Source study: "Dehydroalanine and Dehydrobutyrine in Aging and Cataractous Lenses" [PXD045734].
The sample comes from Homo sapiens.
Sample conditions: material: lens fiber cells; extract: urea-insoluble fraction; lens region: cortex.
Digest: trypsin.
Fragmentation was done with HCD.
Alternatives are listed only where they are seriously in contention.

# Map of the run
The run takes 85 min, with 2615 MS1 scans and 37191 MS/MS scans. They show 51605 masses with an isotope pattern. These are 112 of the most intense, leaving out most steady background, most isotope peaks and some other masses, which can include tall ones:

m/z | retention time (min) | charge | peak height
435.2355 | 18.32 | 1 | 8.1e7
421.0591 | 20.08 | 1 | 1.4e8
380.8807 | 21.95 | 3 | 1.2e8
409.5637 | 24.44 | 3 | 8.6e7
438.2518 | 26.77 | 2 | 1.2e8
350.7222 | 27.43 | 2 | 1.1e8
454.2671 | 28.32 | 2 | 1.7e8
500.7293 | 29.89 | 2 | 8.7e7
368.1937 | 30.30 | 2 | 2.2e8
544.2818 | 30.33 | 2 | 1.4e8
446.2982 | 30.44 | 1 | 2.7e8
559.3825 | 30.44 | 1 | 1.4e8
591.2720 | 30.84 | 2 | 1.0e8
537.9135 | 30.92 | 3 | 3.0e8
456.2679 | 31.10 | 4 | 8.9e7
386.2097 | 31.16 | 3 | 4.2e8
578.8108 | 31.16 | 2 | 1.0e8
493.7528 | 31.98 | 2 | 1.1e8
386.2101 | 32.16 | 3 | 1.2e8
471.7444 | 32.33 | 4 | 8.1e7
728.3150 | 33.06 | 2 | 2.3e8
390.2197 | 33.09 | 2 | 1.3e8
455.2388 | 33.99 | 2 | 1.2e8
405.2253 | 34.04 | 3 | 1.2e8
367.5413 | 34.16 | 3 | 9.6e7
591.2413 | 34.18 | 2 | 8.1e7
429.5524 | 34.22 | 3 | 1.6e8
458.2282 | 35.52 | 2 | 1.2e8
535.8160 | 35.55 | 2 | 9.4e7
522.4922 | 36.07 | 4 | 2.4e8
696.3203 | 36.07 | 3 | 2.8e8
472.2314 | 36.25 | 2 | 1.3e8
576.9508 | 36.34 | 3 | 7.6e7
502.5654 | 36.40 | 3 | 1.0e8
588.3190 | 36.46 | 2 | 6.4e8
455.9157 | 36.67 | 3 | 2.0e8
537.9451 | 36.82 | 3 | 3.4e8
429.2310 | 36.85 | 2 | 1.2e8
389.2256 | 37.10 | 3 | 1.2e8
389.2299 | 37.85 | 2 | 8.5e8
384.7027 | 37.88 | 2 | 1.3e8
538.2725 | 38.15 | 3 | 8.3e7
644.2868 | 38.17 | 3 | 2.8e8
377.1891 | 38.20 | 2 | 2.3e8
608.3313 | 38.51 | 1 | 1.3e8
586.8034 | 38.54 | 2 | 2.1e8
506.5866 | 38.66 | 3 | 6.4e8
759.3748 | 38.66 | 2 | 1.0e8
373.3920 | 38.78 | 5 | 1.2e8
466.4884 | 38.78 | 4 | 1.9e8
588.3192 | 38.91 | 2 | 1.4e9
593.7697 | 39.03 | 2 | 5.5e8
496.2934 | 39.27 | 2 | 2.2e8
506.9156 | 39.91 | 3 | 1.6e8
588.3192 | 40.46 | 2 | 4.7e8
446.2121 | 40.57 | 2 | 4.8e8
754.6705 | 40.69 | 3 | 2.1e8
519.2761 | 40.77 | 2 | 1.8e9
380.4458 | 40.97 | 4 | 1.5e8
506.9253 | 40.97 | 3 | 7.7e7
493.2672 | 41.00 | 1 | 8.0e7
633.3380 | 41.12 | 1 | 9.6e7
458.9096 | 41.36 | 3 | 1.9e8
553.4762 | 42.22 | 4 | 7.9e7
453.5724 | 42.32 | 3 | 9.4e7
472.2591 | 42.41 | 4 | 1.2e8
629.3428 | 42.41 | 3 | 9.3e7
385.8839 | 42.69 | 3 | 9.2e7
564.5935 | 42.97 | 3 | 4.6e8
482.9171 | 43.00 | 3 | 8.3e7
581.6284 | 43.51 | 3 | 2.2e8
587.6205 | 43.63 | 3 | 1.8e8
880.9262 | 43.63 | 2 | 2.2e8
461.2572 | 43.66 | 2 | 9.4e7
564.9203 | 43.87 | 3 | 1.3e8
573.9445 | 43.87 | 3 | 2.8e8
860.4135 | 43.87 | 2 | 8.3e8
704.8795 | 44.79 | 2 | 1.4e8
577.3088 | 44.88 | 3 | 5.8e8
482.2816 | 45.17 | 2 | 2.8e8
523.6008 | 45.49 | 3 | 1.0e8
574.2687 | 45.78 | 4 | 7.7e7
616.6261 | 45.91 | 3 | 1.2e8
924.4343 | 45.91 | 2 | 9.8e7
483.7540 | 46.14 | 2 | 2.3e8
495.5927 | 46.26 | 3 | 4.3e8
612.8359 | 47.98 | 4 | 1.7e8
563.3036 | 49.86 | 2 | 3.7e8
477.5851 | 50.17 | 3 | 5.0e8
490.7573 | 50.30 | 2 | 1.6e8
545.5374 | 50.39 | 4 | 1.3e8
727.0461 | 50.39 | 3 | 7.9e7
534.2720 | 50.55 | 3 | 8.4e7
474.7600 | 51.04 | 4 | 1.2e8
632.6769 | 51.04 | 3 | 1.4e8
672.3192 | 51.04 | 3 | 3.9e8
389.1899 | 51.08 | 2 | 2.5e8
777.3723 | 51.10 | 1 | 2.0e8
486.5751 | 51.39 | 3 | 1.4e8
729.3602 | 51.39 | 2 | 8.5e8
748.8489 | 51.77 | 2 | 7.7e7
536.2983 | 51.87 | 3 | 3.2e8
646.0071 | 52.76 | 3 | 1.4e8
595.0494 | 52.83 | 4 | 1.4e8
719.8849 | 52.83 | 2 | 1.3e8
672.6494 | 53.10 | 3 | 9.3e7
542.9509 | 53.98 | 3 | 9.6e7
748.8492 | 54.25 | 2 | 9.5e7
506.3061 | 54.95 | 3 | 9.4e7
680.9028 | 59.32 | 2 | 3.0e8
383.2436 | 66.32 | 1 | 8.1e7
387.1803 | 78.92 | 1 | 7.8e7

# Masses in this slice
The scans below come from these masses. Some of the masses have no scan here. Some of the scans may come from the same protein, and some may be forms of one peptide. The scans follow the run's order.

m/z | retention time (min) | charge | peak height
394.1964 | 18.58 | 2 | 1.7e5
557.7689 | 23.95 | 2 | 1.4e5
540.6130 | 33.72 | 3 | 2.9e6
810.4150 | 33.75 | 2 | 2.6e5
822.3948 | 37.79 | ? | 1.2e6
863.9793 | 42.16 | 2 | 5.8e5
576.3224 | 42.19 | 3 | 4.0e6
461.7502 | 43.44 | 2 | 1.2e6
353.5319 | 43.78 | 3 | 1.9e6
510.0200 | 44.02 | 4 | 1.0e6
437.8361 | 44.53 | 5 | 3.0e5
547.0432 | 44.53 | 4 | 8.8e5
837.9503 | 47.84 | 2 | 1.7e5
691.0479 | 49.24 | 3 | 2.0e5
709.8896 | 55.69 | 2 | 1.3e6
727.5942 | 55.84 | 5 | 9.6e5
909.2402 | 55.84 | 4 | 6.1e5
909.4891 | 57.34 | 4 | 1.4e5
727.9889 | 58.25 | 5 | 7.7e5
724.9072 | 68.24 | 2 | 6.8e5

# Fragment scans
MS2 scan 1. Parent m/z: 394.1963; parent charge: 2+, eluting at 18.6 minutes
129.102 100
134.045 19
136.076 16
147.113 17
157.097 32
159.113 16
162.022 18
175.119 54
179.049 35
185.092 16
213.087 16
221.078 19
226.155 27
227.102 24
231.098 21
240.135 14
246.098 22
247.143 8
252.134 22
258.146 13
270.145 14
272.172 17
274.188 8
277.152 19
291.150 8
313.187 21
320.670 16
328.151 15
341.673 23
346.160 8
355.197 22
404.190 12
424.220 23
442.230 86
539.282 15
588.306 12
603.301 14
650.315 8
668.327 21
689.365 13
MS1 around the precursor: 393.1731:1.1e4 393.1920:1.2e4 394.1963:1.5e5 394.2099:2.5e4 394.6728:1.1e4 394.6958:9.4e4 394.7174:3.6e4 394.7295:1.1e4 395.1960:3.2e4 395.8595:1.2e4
First choice: SPKEPET, 0.95
From: Filensin (BFSP1, Q12934)
Assignments:
- 157.10: a2+
- 185.09: b2+
- 231.10: y2-H2O+
- 270.15: b5++
- 313.19: b3+
- 328.15: y3-H2O+
- 341.67: y6-H2O++
- 346.16: y3+
- 355.20: internal PKE
- 424.22: b4-H2O+
- 442.23: b4+
- 539.28: b5+
- 603.30: y5+
- 650.32: b6-H2O+
- 668.33: b6+

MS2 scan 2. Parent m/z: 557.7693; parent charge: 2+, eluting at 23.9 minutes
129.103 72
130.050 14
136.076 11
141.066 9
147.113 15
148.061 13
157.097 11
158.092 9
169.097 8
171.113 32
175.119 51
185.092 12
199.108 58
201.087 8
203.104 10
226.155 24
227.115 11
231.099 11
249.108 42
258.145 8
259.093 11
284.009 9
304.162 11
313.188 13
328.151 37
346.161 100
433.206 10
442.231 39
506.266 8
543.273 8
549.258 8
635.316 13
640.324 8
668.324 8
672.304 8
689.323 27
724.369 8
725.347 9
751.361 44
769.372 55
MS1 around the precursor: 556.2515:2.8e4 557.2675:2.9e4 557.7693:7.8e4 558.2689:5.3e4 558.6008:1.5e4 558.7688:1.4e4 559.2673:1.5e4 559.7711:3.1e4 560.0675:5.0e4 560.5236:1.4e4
Relative to scan 1, the neutral mass is about 327.15 Da heavier. Shared peaks include scan 1's b2+, b3+, b4+ and b6+.
First choice: SPKEPETPTE, 0.99
From: Filensin (BFSP1, Q12934)
Assignments:
- 130.05: y1-H2O+
- 148.06: y1+
- 157.10: a2+
- 171.11: internal TP-CO
- 185.09: b2+
- 199.11: internal TP
- 226.16: internal PK
- 231.10: y2-H2O+
- 249.11: y2+
- 258.15: internal KE
- 313.19: b3+
- 328.15: y3-H2O+
- 346.16: y3+
- 442.23: b4+
- 549.26: precursor-NH3++
- 668.32: b6+
- 751.36: b7-H2O+
- 769.37: b7+

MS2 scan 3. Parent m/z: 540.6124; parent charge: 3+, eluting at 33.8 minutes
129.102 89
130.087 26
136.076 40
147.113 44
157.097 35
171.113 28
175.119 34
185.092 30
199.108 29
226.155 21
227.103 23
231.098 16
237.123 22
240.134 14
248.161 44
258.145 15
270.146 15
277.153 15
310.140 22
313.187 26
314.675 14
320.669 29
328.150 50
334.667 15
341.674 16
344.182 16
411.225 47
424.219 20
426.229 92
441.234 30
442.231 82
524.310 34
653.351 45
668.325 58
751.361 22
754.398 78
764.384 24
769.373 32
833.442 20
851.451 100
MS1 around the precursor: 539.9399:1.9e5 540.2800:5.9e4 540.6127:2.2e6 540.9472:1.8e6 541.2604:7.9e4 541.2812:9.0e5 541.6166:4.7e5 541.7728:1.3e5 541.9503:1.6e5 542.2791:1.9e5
Compared with scan 2, the neutral mass is about 505.29 Da heavier. Shared peaks include scan 2's b2+, b3+, b4+, b6+ and b7+. Shifted by that mass: scan 2's y1+ to 653.35 (y5+ here), y2+ to 754.40 (y6+ here), y3+ to 851.45 (y7+ here).
First choice: SPKEPETPTELYTK, 0.99
From: Filensin (BFSP1, Q12934)
Assignments:
- 129.10: y1-H2O+
- 130.09: y1-NH3+
- 136.08: Y immonium
- 147.11: y1+
- 157.10: b3++
- 171.11: internal TP-CO
- 185.09: b2+
- 199.11: internal TP
- 226.16: internal PK
- 227.10: internal EP
- 231.10: internal ET
- 240.13: internal KE-H2O
- 248.16: y2+
- 258.15: internal KE
- 270.15: b5++
- 277.15: internal LY
- 310.14: internal PET-H2O
- 313.19: b3+
- 328.15: internal PET
- 334.67: b6++
- 344.18: internal TEL
- 411.23: y3+
- 424.22: b4-H2O+
- 426.23: y7++
- 441.23: internal PTEL
- 442.23: b4+
- 524.31: y4+
- 653.35: y5+
- 668.33: b6+
- 751.36: b7-H2O+
- 754.40: y6+
- 769.37: b7+
- 833.44: y7-H2O+
- 851.45: y7+

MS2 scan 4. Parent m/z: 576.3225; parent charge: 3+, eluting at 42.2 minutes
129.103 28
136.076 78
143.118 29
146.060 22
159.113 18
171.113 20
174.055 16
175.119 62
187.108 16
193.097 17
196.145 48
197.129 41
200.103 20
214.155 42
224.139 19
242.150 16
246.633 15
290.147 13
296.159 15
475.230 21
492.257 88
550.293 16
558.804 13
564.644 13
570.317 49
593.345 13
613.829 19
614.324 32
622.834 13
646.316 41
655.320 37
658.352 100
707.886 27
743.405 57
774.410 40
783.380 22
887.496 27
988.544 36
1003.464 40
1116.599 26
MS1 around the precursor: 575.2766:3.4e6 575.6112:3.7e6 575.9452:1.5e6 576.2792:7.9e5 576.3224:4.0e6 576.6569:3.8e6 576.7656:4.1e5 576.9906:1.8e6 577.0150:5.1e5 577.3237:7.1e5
First choice: QLAVAQQTLKNELDR, 0.99
From: Filensin (BFSP1, Q12934)
Assignments:
- 143.12: internal AV-CO
- 171.11: internal AV
- 175.12: y1+
- 200.10: internal AQ
- 214.16: a2+
- 224.14: b2-H2O+
- 242.15: b2+
- 290.15: y2+
- 296.16: b3-NH3+
- 550.29: y9-NH3++
- 558.80: y9++
- 570.32: precursor-H2O+++
- 593.35: b6-H2O+
- 613.83: y10-H2O++
- 614.32: y10-NH3++
- 622.83: y10++
- 646.32: y5+
- 658.35: y11++
- 707.89: y12++
- 743.41: y13++
- 774.41: y6+
- 887.50: y7+
- 988.54: y8+
- 1116.60: y9+

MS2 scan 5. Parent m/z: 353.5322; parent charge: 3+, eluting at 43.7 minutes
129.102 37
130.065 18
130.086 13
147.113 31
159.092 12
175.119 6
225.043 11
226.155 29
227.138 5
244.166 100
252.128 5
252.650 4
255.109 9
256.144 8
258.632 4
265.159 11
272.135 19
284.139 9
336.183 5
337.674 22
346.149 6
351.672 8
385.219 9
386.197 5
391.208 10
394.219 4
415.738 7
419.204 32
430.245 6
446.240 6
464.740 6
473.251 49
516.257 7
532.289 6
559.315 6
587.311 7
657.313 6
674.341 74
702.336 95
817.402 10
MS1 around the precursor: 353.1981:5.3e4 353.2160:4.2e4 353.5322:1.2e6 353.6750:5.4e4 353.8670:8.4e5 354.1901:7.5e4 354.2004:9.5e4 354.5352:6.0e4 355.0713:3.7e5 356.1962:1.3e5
First choice: IN(+0.98)RFPWPK, 0.99
From: Protein 4.1 (EPB41, P11171)
Assignments:
- 129.10: y1-H2O+
- 130.09: y1-NH3+
- 147.11: y1+
- 159.09: W immonium
- 226.16: y2-H2O+
- 227.14: y2-NH3+
- 244.17: y2+
- 385.22: b3+
- 415.74: y6++
- 419.20: internal N(+0.98)RF
- 430.25: y3+
- 464.74: y7-NH3++
- 473.25: y7++
- 516.26: internal N(+0.98)RFP
- 532.29: b4+
- 587.31: internal RFPW

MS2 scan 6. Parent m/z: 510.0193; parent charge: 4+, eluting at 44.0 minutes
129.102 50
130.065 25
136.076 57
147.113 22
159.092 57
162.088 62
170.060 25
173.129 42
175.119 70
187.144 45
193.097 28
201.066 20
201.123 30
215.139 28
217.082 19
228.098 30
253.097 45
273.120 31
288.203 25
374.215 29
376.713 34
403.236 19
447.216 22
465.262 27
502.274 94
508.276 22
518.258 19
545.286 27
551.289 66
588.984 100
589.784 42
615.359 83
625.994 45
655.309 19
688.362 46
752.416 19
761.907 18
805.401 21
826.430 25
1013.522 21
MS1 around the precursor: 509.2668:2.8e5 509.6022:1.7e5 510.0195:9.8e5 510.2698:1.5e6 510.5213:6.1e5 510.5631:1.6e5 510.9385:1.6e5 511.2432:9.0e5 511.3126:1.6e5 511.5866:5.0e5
First choice: (+57.02)-SQLEEGREVLSHLQAQR, 0.70 / something else, 0.30
From: Filensin (BFSP1, Q12934), if the peptide is right
Assignments:
- 173.13: internal LS-CO
- 175.12: y1+
- 201.12: internal LS
- 273.12: b2+
- 374.22: y3+
- 376.71: y6++
- 465.26: y12+++
- 502.27: y4+
- 508.28: y13+++
- 551.29: y14+++
- 588.98: y15+++
- 615.36: y5+
- 752.42: y6+
- 761.91: y13++
- 826.43: y14++

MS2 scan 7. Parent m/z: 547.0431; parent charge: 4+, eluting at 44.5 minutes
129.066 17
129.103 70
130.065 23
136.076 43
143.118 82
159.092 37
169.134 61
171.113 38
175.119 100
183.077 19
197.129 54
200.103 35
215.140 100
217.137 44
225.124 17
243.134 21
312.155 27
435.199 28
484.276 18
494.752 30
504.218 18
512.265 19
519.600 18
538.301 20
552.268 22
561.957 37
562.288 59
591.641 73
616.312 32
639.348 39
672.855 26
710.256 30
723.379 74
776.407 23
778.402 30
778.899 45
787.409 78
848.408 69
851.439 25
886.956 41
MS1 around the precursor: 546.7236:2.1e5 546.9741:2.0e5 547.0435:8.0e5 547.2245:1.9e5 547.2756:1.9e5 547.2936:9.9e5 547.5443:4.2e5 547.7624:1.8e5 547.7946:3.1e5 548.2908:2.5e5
First choice: Q(+0.98)LAVAQQTLKN(+0.98)ELDRYHR, 0.90
From: Filensin (BFSP1, Q12934)
Assignments:
- 136.08: Y immonium
- 143.12: internal AV-CO
- 171.11: internal AV
- 175.12: y1+
- 200.10: internal AQ
- 215.14: a2+
- 225.12: b2-H2O+
- 243.13: b2+
- 435.20: internal DRY
- 484.28: b5+
- 494.75: y7++
- 552.27: y8++
- 591.64: y14+++
- 616.31: y9++
- 672.86: y10++
- 723.38: y11++
- 778.40: y12-H2O++
- 778.90: y12-NH3++
- 787.41: y12++
- 851.44: y13++
- 886.96: y14++

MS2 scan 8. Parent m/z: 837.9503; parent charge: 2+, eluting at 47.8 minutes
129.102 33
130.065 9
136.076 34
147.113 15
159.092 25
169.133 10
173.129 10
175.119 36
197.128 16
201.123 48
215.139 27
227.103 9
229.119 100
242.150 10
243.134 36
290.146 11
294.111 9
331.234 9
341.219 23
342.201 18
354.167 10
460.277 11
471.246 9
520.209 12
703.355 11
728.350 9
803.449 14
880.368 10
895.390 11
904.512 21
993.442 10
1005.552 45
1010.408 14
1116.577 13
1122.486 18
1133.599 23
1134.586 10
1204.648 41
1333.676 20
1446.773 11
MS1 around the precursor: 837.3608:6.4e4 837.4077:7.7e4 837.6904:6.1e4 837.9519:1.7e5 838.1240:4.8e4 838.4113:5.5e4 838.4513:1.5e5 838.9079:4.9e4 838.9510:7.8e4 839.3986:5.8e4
First choice: VELQ(+0.98)AQTTTLEQ(+0.98)AIK, 0.99
From: Filensin (BFSP1, Q12934)
Assignments:
- 129.10: y1-H2O+
- 147.11: y1+
- 197.13: internal TL-H2O
- 201.12: a2+
- 215.14: internal TL
- 229.12: b2+
- 243.13: internal EL
- 331.23: y3+
- 342.20: b3+
- 460.28: y4+
- 471.25: b4+
- 803.45: y7+
- 904.51: y8+
- 1005.55: y9+
- 1116.58: y10-NH3+
- 1133.60: y10+
- 1204.65: y11+
- 1333.68: y12+
- 1446.77: y13+

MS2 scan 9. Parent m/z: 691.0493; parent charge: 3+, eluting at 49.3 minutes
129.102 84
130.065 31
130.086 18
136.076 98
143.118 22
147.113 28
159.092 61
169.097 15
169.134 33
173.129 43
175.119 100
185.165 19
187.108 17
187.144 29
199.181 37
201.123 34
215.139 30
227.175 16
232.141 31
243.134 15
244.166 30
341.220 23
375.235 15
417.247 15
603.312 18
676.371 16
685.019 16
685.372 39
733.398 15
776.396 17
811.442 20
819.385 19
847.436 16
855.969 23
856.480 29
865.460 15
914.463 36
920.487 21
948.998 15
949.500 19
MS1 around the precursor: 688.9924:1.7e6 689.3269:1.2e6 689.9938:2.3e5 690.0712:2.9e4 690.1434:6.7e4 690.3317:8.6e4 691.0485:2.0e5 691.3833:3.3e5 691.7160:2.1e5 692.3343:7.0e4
First choice: LLTEREVAALRSQ(+0.98)LEEGR, 0.65 / something else, 0.35
From: Filensin (BFSP1, Q12934), if the peptide is right
Assignments:
- 175.12: y1+
- 199.18: a2+
- 227.18: b2+
- 232.14: y2+
- 603.31: y5+
- 685.37: precursor-NH3+++
- 819.39: y7+
- 855.97: b15++
- 914.46: y16-NH3++
- 920.49: b16++
- 949.00: b17++
- 949.50: b17++ M+1

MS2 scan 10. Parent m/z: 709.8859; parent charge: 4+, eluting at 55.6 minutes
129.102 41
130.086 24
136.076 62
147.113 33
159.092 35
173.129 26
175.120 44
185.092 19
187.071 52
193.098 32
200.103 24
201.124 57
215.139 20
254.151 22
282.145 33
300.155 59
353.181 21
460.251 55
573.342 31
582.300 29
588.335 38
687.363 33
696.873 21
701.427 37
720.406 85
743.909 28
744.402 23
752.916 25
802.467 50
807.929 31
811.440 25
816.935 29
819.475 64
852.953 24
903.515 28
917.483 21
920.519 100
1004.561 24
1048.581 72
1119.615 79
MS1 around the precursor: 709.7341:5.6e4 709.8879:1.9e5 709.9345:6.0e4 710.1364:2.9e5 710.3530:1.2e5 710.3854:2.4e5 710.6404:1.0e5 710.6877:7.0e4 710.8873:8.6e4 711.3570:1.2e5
First choice: EVLSHLQAQ(+0.98)RVELQAQ(+0.98)TTTLEQAIK, 0.20 / EVLSHLQ(+0.98)AQRVELQAQ(+0.98)TTTLEQAIK, 0.20 / EVLSHLQAQ(+0.98)RVELQ(+0.98)AQTTTLEQAIK, 0.15 / EVLSHLQ(+0.98)AQRVELQ(+0.98)AQTTTLEQAIK, 0.15 / something else, 0.30
These differ only in where the modification sits.
From: Filensin (BFSP1, Q12934), if the peptide is right
Assignments, assuming the first:
- 129.10: y1-H2O+
- 130.09: y1-NH3+
- 147.11: y1+
- 201.12: a2+
- 588.34: y5+
- 687.36: b12-H2O++
- 743.91: b13-H2O++
- 744.40: b13-NH3++
- 752.92: b13++
- 802.47: y7+
- 807.93: b14-H2O++
- 816.94: b14++
- 903.52: y8+
- 1004.56: y9+

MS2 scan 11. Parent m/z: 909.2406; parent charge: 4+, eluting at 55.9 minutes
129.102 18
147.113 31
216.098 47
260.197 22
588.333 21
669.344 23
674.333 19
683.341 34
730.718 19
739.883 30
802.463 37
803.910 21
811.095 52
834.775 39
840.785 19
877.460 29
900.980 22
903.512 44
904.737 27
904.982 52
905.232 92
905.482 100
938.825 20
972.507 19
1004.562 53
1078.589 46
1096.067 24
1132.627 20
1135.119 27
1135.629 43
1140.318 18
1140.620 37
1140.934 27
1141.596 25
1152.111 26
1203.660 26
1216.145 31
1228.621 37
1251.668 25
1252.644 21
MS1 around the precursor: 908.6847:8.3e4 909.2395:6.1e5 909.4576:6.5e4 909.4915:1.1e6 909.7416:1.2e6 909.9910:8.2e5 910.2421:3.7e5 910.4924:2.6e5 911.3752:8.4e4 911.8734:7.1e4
First choice: SQLEEGREVLSHLQAQRVELQAQTTTLEQAIK, 0.99
From: Filensin (BFSP1, Q12934)
Assignments:
- 129.10: y1-H2O+
- 147.11: y1+
- 216.10: b2+
- 260.20: y2+
- 588.33: y5+
- 674.33: b12-H2O++
- 683.34: b12++
- 730.72: b19+++
- 739.88: b13++
- 802.46: y7+
- 803.91: b14++
- 811.10: b21+++
- 834.78: b22+++
- 877.46: b23+++
- 903.51: y8+
- 904.74: precursor-H2O++++
- 904.98: precursor-NH3++++
- 905.23: precursor-NH3++++ M+1
- 905.48: precursor-NH3++++ M+2
- 972.51: b17-H2O++
- 1004.56: y9+
- 1078.59: y19++
- 1132.63: y10+
- 1135.12: y20++
- 1135.63: y20++ M+1
- 1141.60: b10+
- 1152.11: b20++
- 1203.66: y11+
- 1216.15: b21++
- 1228.62: b11+
- 1251.67: b22++

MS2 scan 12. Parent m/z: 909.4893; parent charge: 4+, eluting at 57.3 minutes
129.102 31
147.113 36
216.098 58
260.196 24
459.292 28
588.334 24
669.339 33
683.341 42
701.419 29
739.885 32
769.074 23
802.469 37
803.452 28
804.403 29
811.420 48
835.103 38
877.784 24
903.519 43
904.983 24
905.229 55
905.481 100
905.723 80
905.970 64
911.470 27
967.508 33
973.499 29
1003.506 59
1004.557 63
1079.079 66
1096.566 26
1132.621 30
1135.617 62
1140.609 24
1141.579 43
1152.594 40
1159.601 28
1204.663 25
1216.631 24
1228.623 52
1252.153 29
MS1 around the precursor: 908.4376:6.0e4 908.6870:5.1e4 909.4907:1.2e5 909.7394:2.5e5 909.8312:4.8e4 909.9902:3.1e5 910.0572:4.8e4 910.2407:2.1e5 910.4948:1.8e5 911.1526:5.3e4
Relative to scan 11, this peptide measures about 0.99 Da heavier. Shared peaks include scan 11's b13++, y1+, y2+, y5+, y7+, y8+, y9+ and y10+. Shifted by that mass, divided by the ion's charge: scan 11's b14++ to 804.40, b20++ to 1152.59, b21++ to 1216.63, b21+++ to 811.42, b22++ to 1252.15.
First choice: SQLEEGREVLSHLQ(+0.98)AQRVELQAQTTTLEQAIK, 0.90 / SQLEEGREVLSHLQAQ(+0.98)RVELQAQTTTLEQAIK, 0.05
These differ only in where the modification sits.
From: Filensin (BFSP1, Q12934)
Assignments, assuming the first:
- 129.10: y1-H2O+
- 147.11: y1+
- 216.10: b2+
- 260.20: y2+
- 459.29: y4+
- 588.33: y5+
- 683.34: b12++
- 701.42: y6+
- 739.89: b13++
- 802.47: y7+
- 804.40: b14++
- 811.42: b21+++
- 835.10: b22+++
- 877.78: b23+++
- 903.52: y8+
- 904.98: precursor-H2O++++
- 905.23: precursor-NH3++++
- 905.48: precursor-NH3++++ M+1
- 905.72: precursor-NH3++++ M+2
- 905.97: precursor-NH3++++ M+3
- 911.47: b24+++
- 973.50: b17-NH3++
- 1004.56: y9+
- 1079.08: y19++
- 1132.62: y10+
- 1135.62: y20++
- 1140.61: y30+++
- 1141.58: b10+
- 1152.59: b20++
- 1216.63: b21++
- 1228.62: b11+
- 1252.15: b22++

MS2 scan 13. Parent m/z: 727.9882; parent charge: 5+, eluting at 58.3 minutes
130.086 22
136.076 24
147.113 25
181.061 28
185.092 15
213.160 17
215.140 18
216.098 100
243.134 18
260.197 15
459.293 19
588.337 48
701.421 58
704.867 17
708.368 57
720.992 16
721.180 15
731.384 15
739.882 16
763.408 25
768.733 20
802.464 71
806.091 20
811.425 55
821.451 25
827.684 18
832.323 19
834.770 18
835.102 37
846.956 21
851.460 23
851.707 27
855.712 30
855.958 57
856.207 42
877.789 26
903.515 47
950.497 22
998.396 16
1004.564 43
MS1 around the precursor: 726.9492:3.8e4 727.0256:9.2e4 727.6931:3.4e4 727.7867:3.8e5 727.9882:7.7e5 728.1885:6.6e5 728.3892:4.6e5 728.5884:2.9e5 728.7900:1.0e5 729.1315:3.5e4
First choice: SQLEEGREVLSHLQAQRVELQ(+0.98)AQTTTLEQAIK isolated at M+1, 0.35 / SQLEEGREVLSHLQAQ(+0.98)RVELQAQTTTLEQAIK isolated at M+1, 0.30 / SQLEEGREVLSHLQ(+0.98)AQRVELQ(+0.98)AQTTTLEQAIK, 0.05 / SQLEEGREVLSHLQAQ(+0.98)RVELQ(+0.98)AQTTTLEQAIK, 0.05 / something else, 0.25
From: Filensin (BFSP1, Q12934), if the peptide is right
Assignments, assuming the first:
- 130.09: y1-NH3+
- 147.11: y1+
- 213.16: internal VL
- 215.14: internal TL
- 216.10: b2+
- 243.13: internal LE
- 260.20: y2+
- 459.29: y4+
- 588.34: y5+
- 701.42: y6+
- 739.88: b13++
- 802.46: y7+
- 811.43: b21+++
- 835.10: b22+++
- 877.79: b23+++
- 903.52: y8+
- 1004.56: y9+

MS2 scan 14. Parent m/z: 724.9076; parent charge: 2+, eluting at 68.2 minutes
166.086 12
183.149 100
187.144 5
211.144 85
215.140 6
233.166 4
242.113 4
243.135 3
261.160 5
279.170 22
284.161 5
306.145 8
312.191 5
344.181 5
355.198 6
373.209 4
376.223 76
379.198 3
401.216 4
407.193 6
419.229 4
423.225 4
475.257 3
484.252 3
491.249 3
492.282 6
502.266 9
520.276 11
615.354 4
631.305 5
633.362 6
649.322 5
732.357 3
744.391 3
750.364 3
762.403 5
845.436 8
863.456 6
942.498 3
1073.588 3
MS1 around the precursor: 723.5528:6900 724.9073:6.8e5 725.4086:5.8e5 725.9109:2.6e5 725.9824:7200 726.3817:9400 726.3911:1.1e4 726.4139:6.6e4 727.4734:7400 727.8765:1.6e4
First choice: LTSAFIETPIPLF, 0.99
From: Filensin (BFSP1, Q12934)
Assignments:
- 166.09: y1+
- 183.15: internal PI-CO
- 187.14: a2+
- 211.14: internal PI
- 215.14: b2+
- 243.14: internal IE
- 261.16: y2-H2O+
- 279.17: y2+
- 284.16: b3-H2O+
- 306.15: internal SAF
- 312.19: internal TPI
- 344.18: internal IET
- 355.20: b4-H2O+
- 373.21: b4+
- 376.22: y3+
- 407.19: internal TSAF
- 419.23: internal SAFI
- 491.25: internal FIET
- 492.28: a5+
- 502.27: b5-H2O+
- 520.28: b5+
- 615.35: b6-H2O+
- 633.36: b6+
- 744.39: b7-H2O+
- 762.40: b7+
- 845.44: b8-H2O+
- 863.46: b8+
- 942.50: b9-H2O+
- 1073.59: b10+

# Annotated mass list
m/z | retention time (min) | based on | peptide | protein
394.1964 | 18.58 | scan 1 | SPKEPET | BFSP1
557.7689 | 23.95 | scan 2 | SPKEPETPTE | BFSP1
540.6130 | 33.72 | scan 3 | SPKEPETPTELYTK | BFSP1
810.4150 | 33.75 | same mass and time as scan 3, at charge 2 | SPKEPETPTELYTK | BFSP1
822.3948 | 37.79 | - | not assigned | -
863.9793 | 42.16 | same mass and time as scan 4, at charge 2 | QLAVAQQTLKNELDR | BFSP1
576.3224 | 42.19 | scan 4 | QLAVAQQTLKNELDR | BFSP1
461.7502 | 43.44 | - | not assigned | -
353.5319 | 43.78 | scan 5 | IN(+0.98)RFPWPK | EPB41
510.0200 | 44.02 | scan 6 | (+57.02)-SQLEEGREVLSHLQAQR (uncertain) | BFSP1, if the peptide is right
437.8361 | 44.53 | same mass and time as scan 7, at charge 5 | Q(+0.98)LAVAQQTLKN(+0.98)ELDRYHR | BFSP1
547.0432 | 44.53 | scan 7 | Q(+0.98)LAVAQQTLKN(+0.98)ELDRYHR | BFSP1
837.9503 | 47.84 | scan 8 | VELQ(+0.98)AQTTTLEQ(+0.98)AIK | BFSP1
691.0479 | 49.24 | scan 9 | LLTEREVAALRSQ(+0.98)LEEGR (uncertain) | BFSP1, if the peptide is right
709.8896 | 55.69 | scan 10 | EVLSHLQAQ(+0.98)RVELQAQ(+0.98)TTTLEQAIK (only a guess) | BFSP1, if the peptide is right
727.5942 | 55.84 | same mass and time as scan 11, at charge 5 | SQLEEGREVLSHLQAQRVELQAQTTTLEQAIK | BFSP1
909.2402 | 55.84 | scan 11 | SQLEEGREVLSHLQAQRVELQAQTTTLEQAIK | BFSP1
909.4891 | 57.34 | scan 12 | SQLEEGREVLSHLQ(+0.98)AQRVELQAQTTTLEQAIK (site uncertain) | BFSP1
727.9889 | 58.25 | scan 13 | SQLEEGREVLSHLQAQRVELQ(+0.98)AQTTTLEQAIK isolated at M+1 (only a guess) | BFSP1, if the peptide is right
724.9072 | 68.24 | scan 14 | LTSAFIETPIPLF | BFSP1

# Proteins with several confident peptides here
- Scans 1, 2, 3, 4, 7, 8, 11, 12 and 14: 8 peptides of Filensin (BFSP1, Q12934). These scans cover residues 223-254, 294-311, 320-332 and 454-467 of its 665 residues. Scans 6, 9, 10 and 13 may belong here too.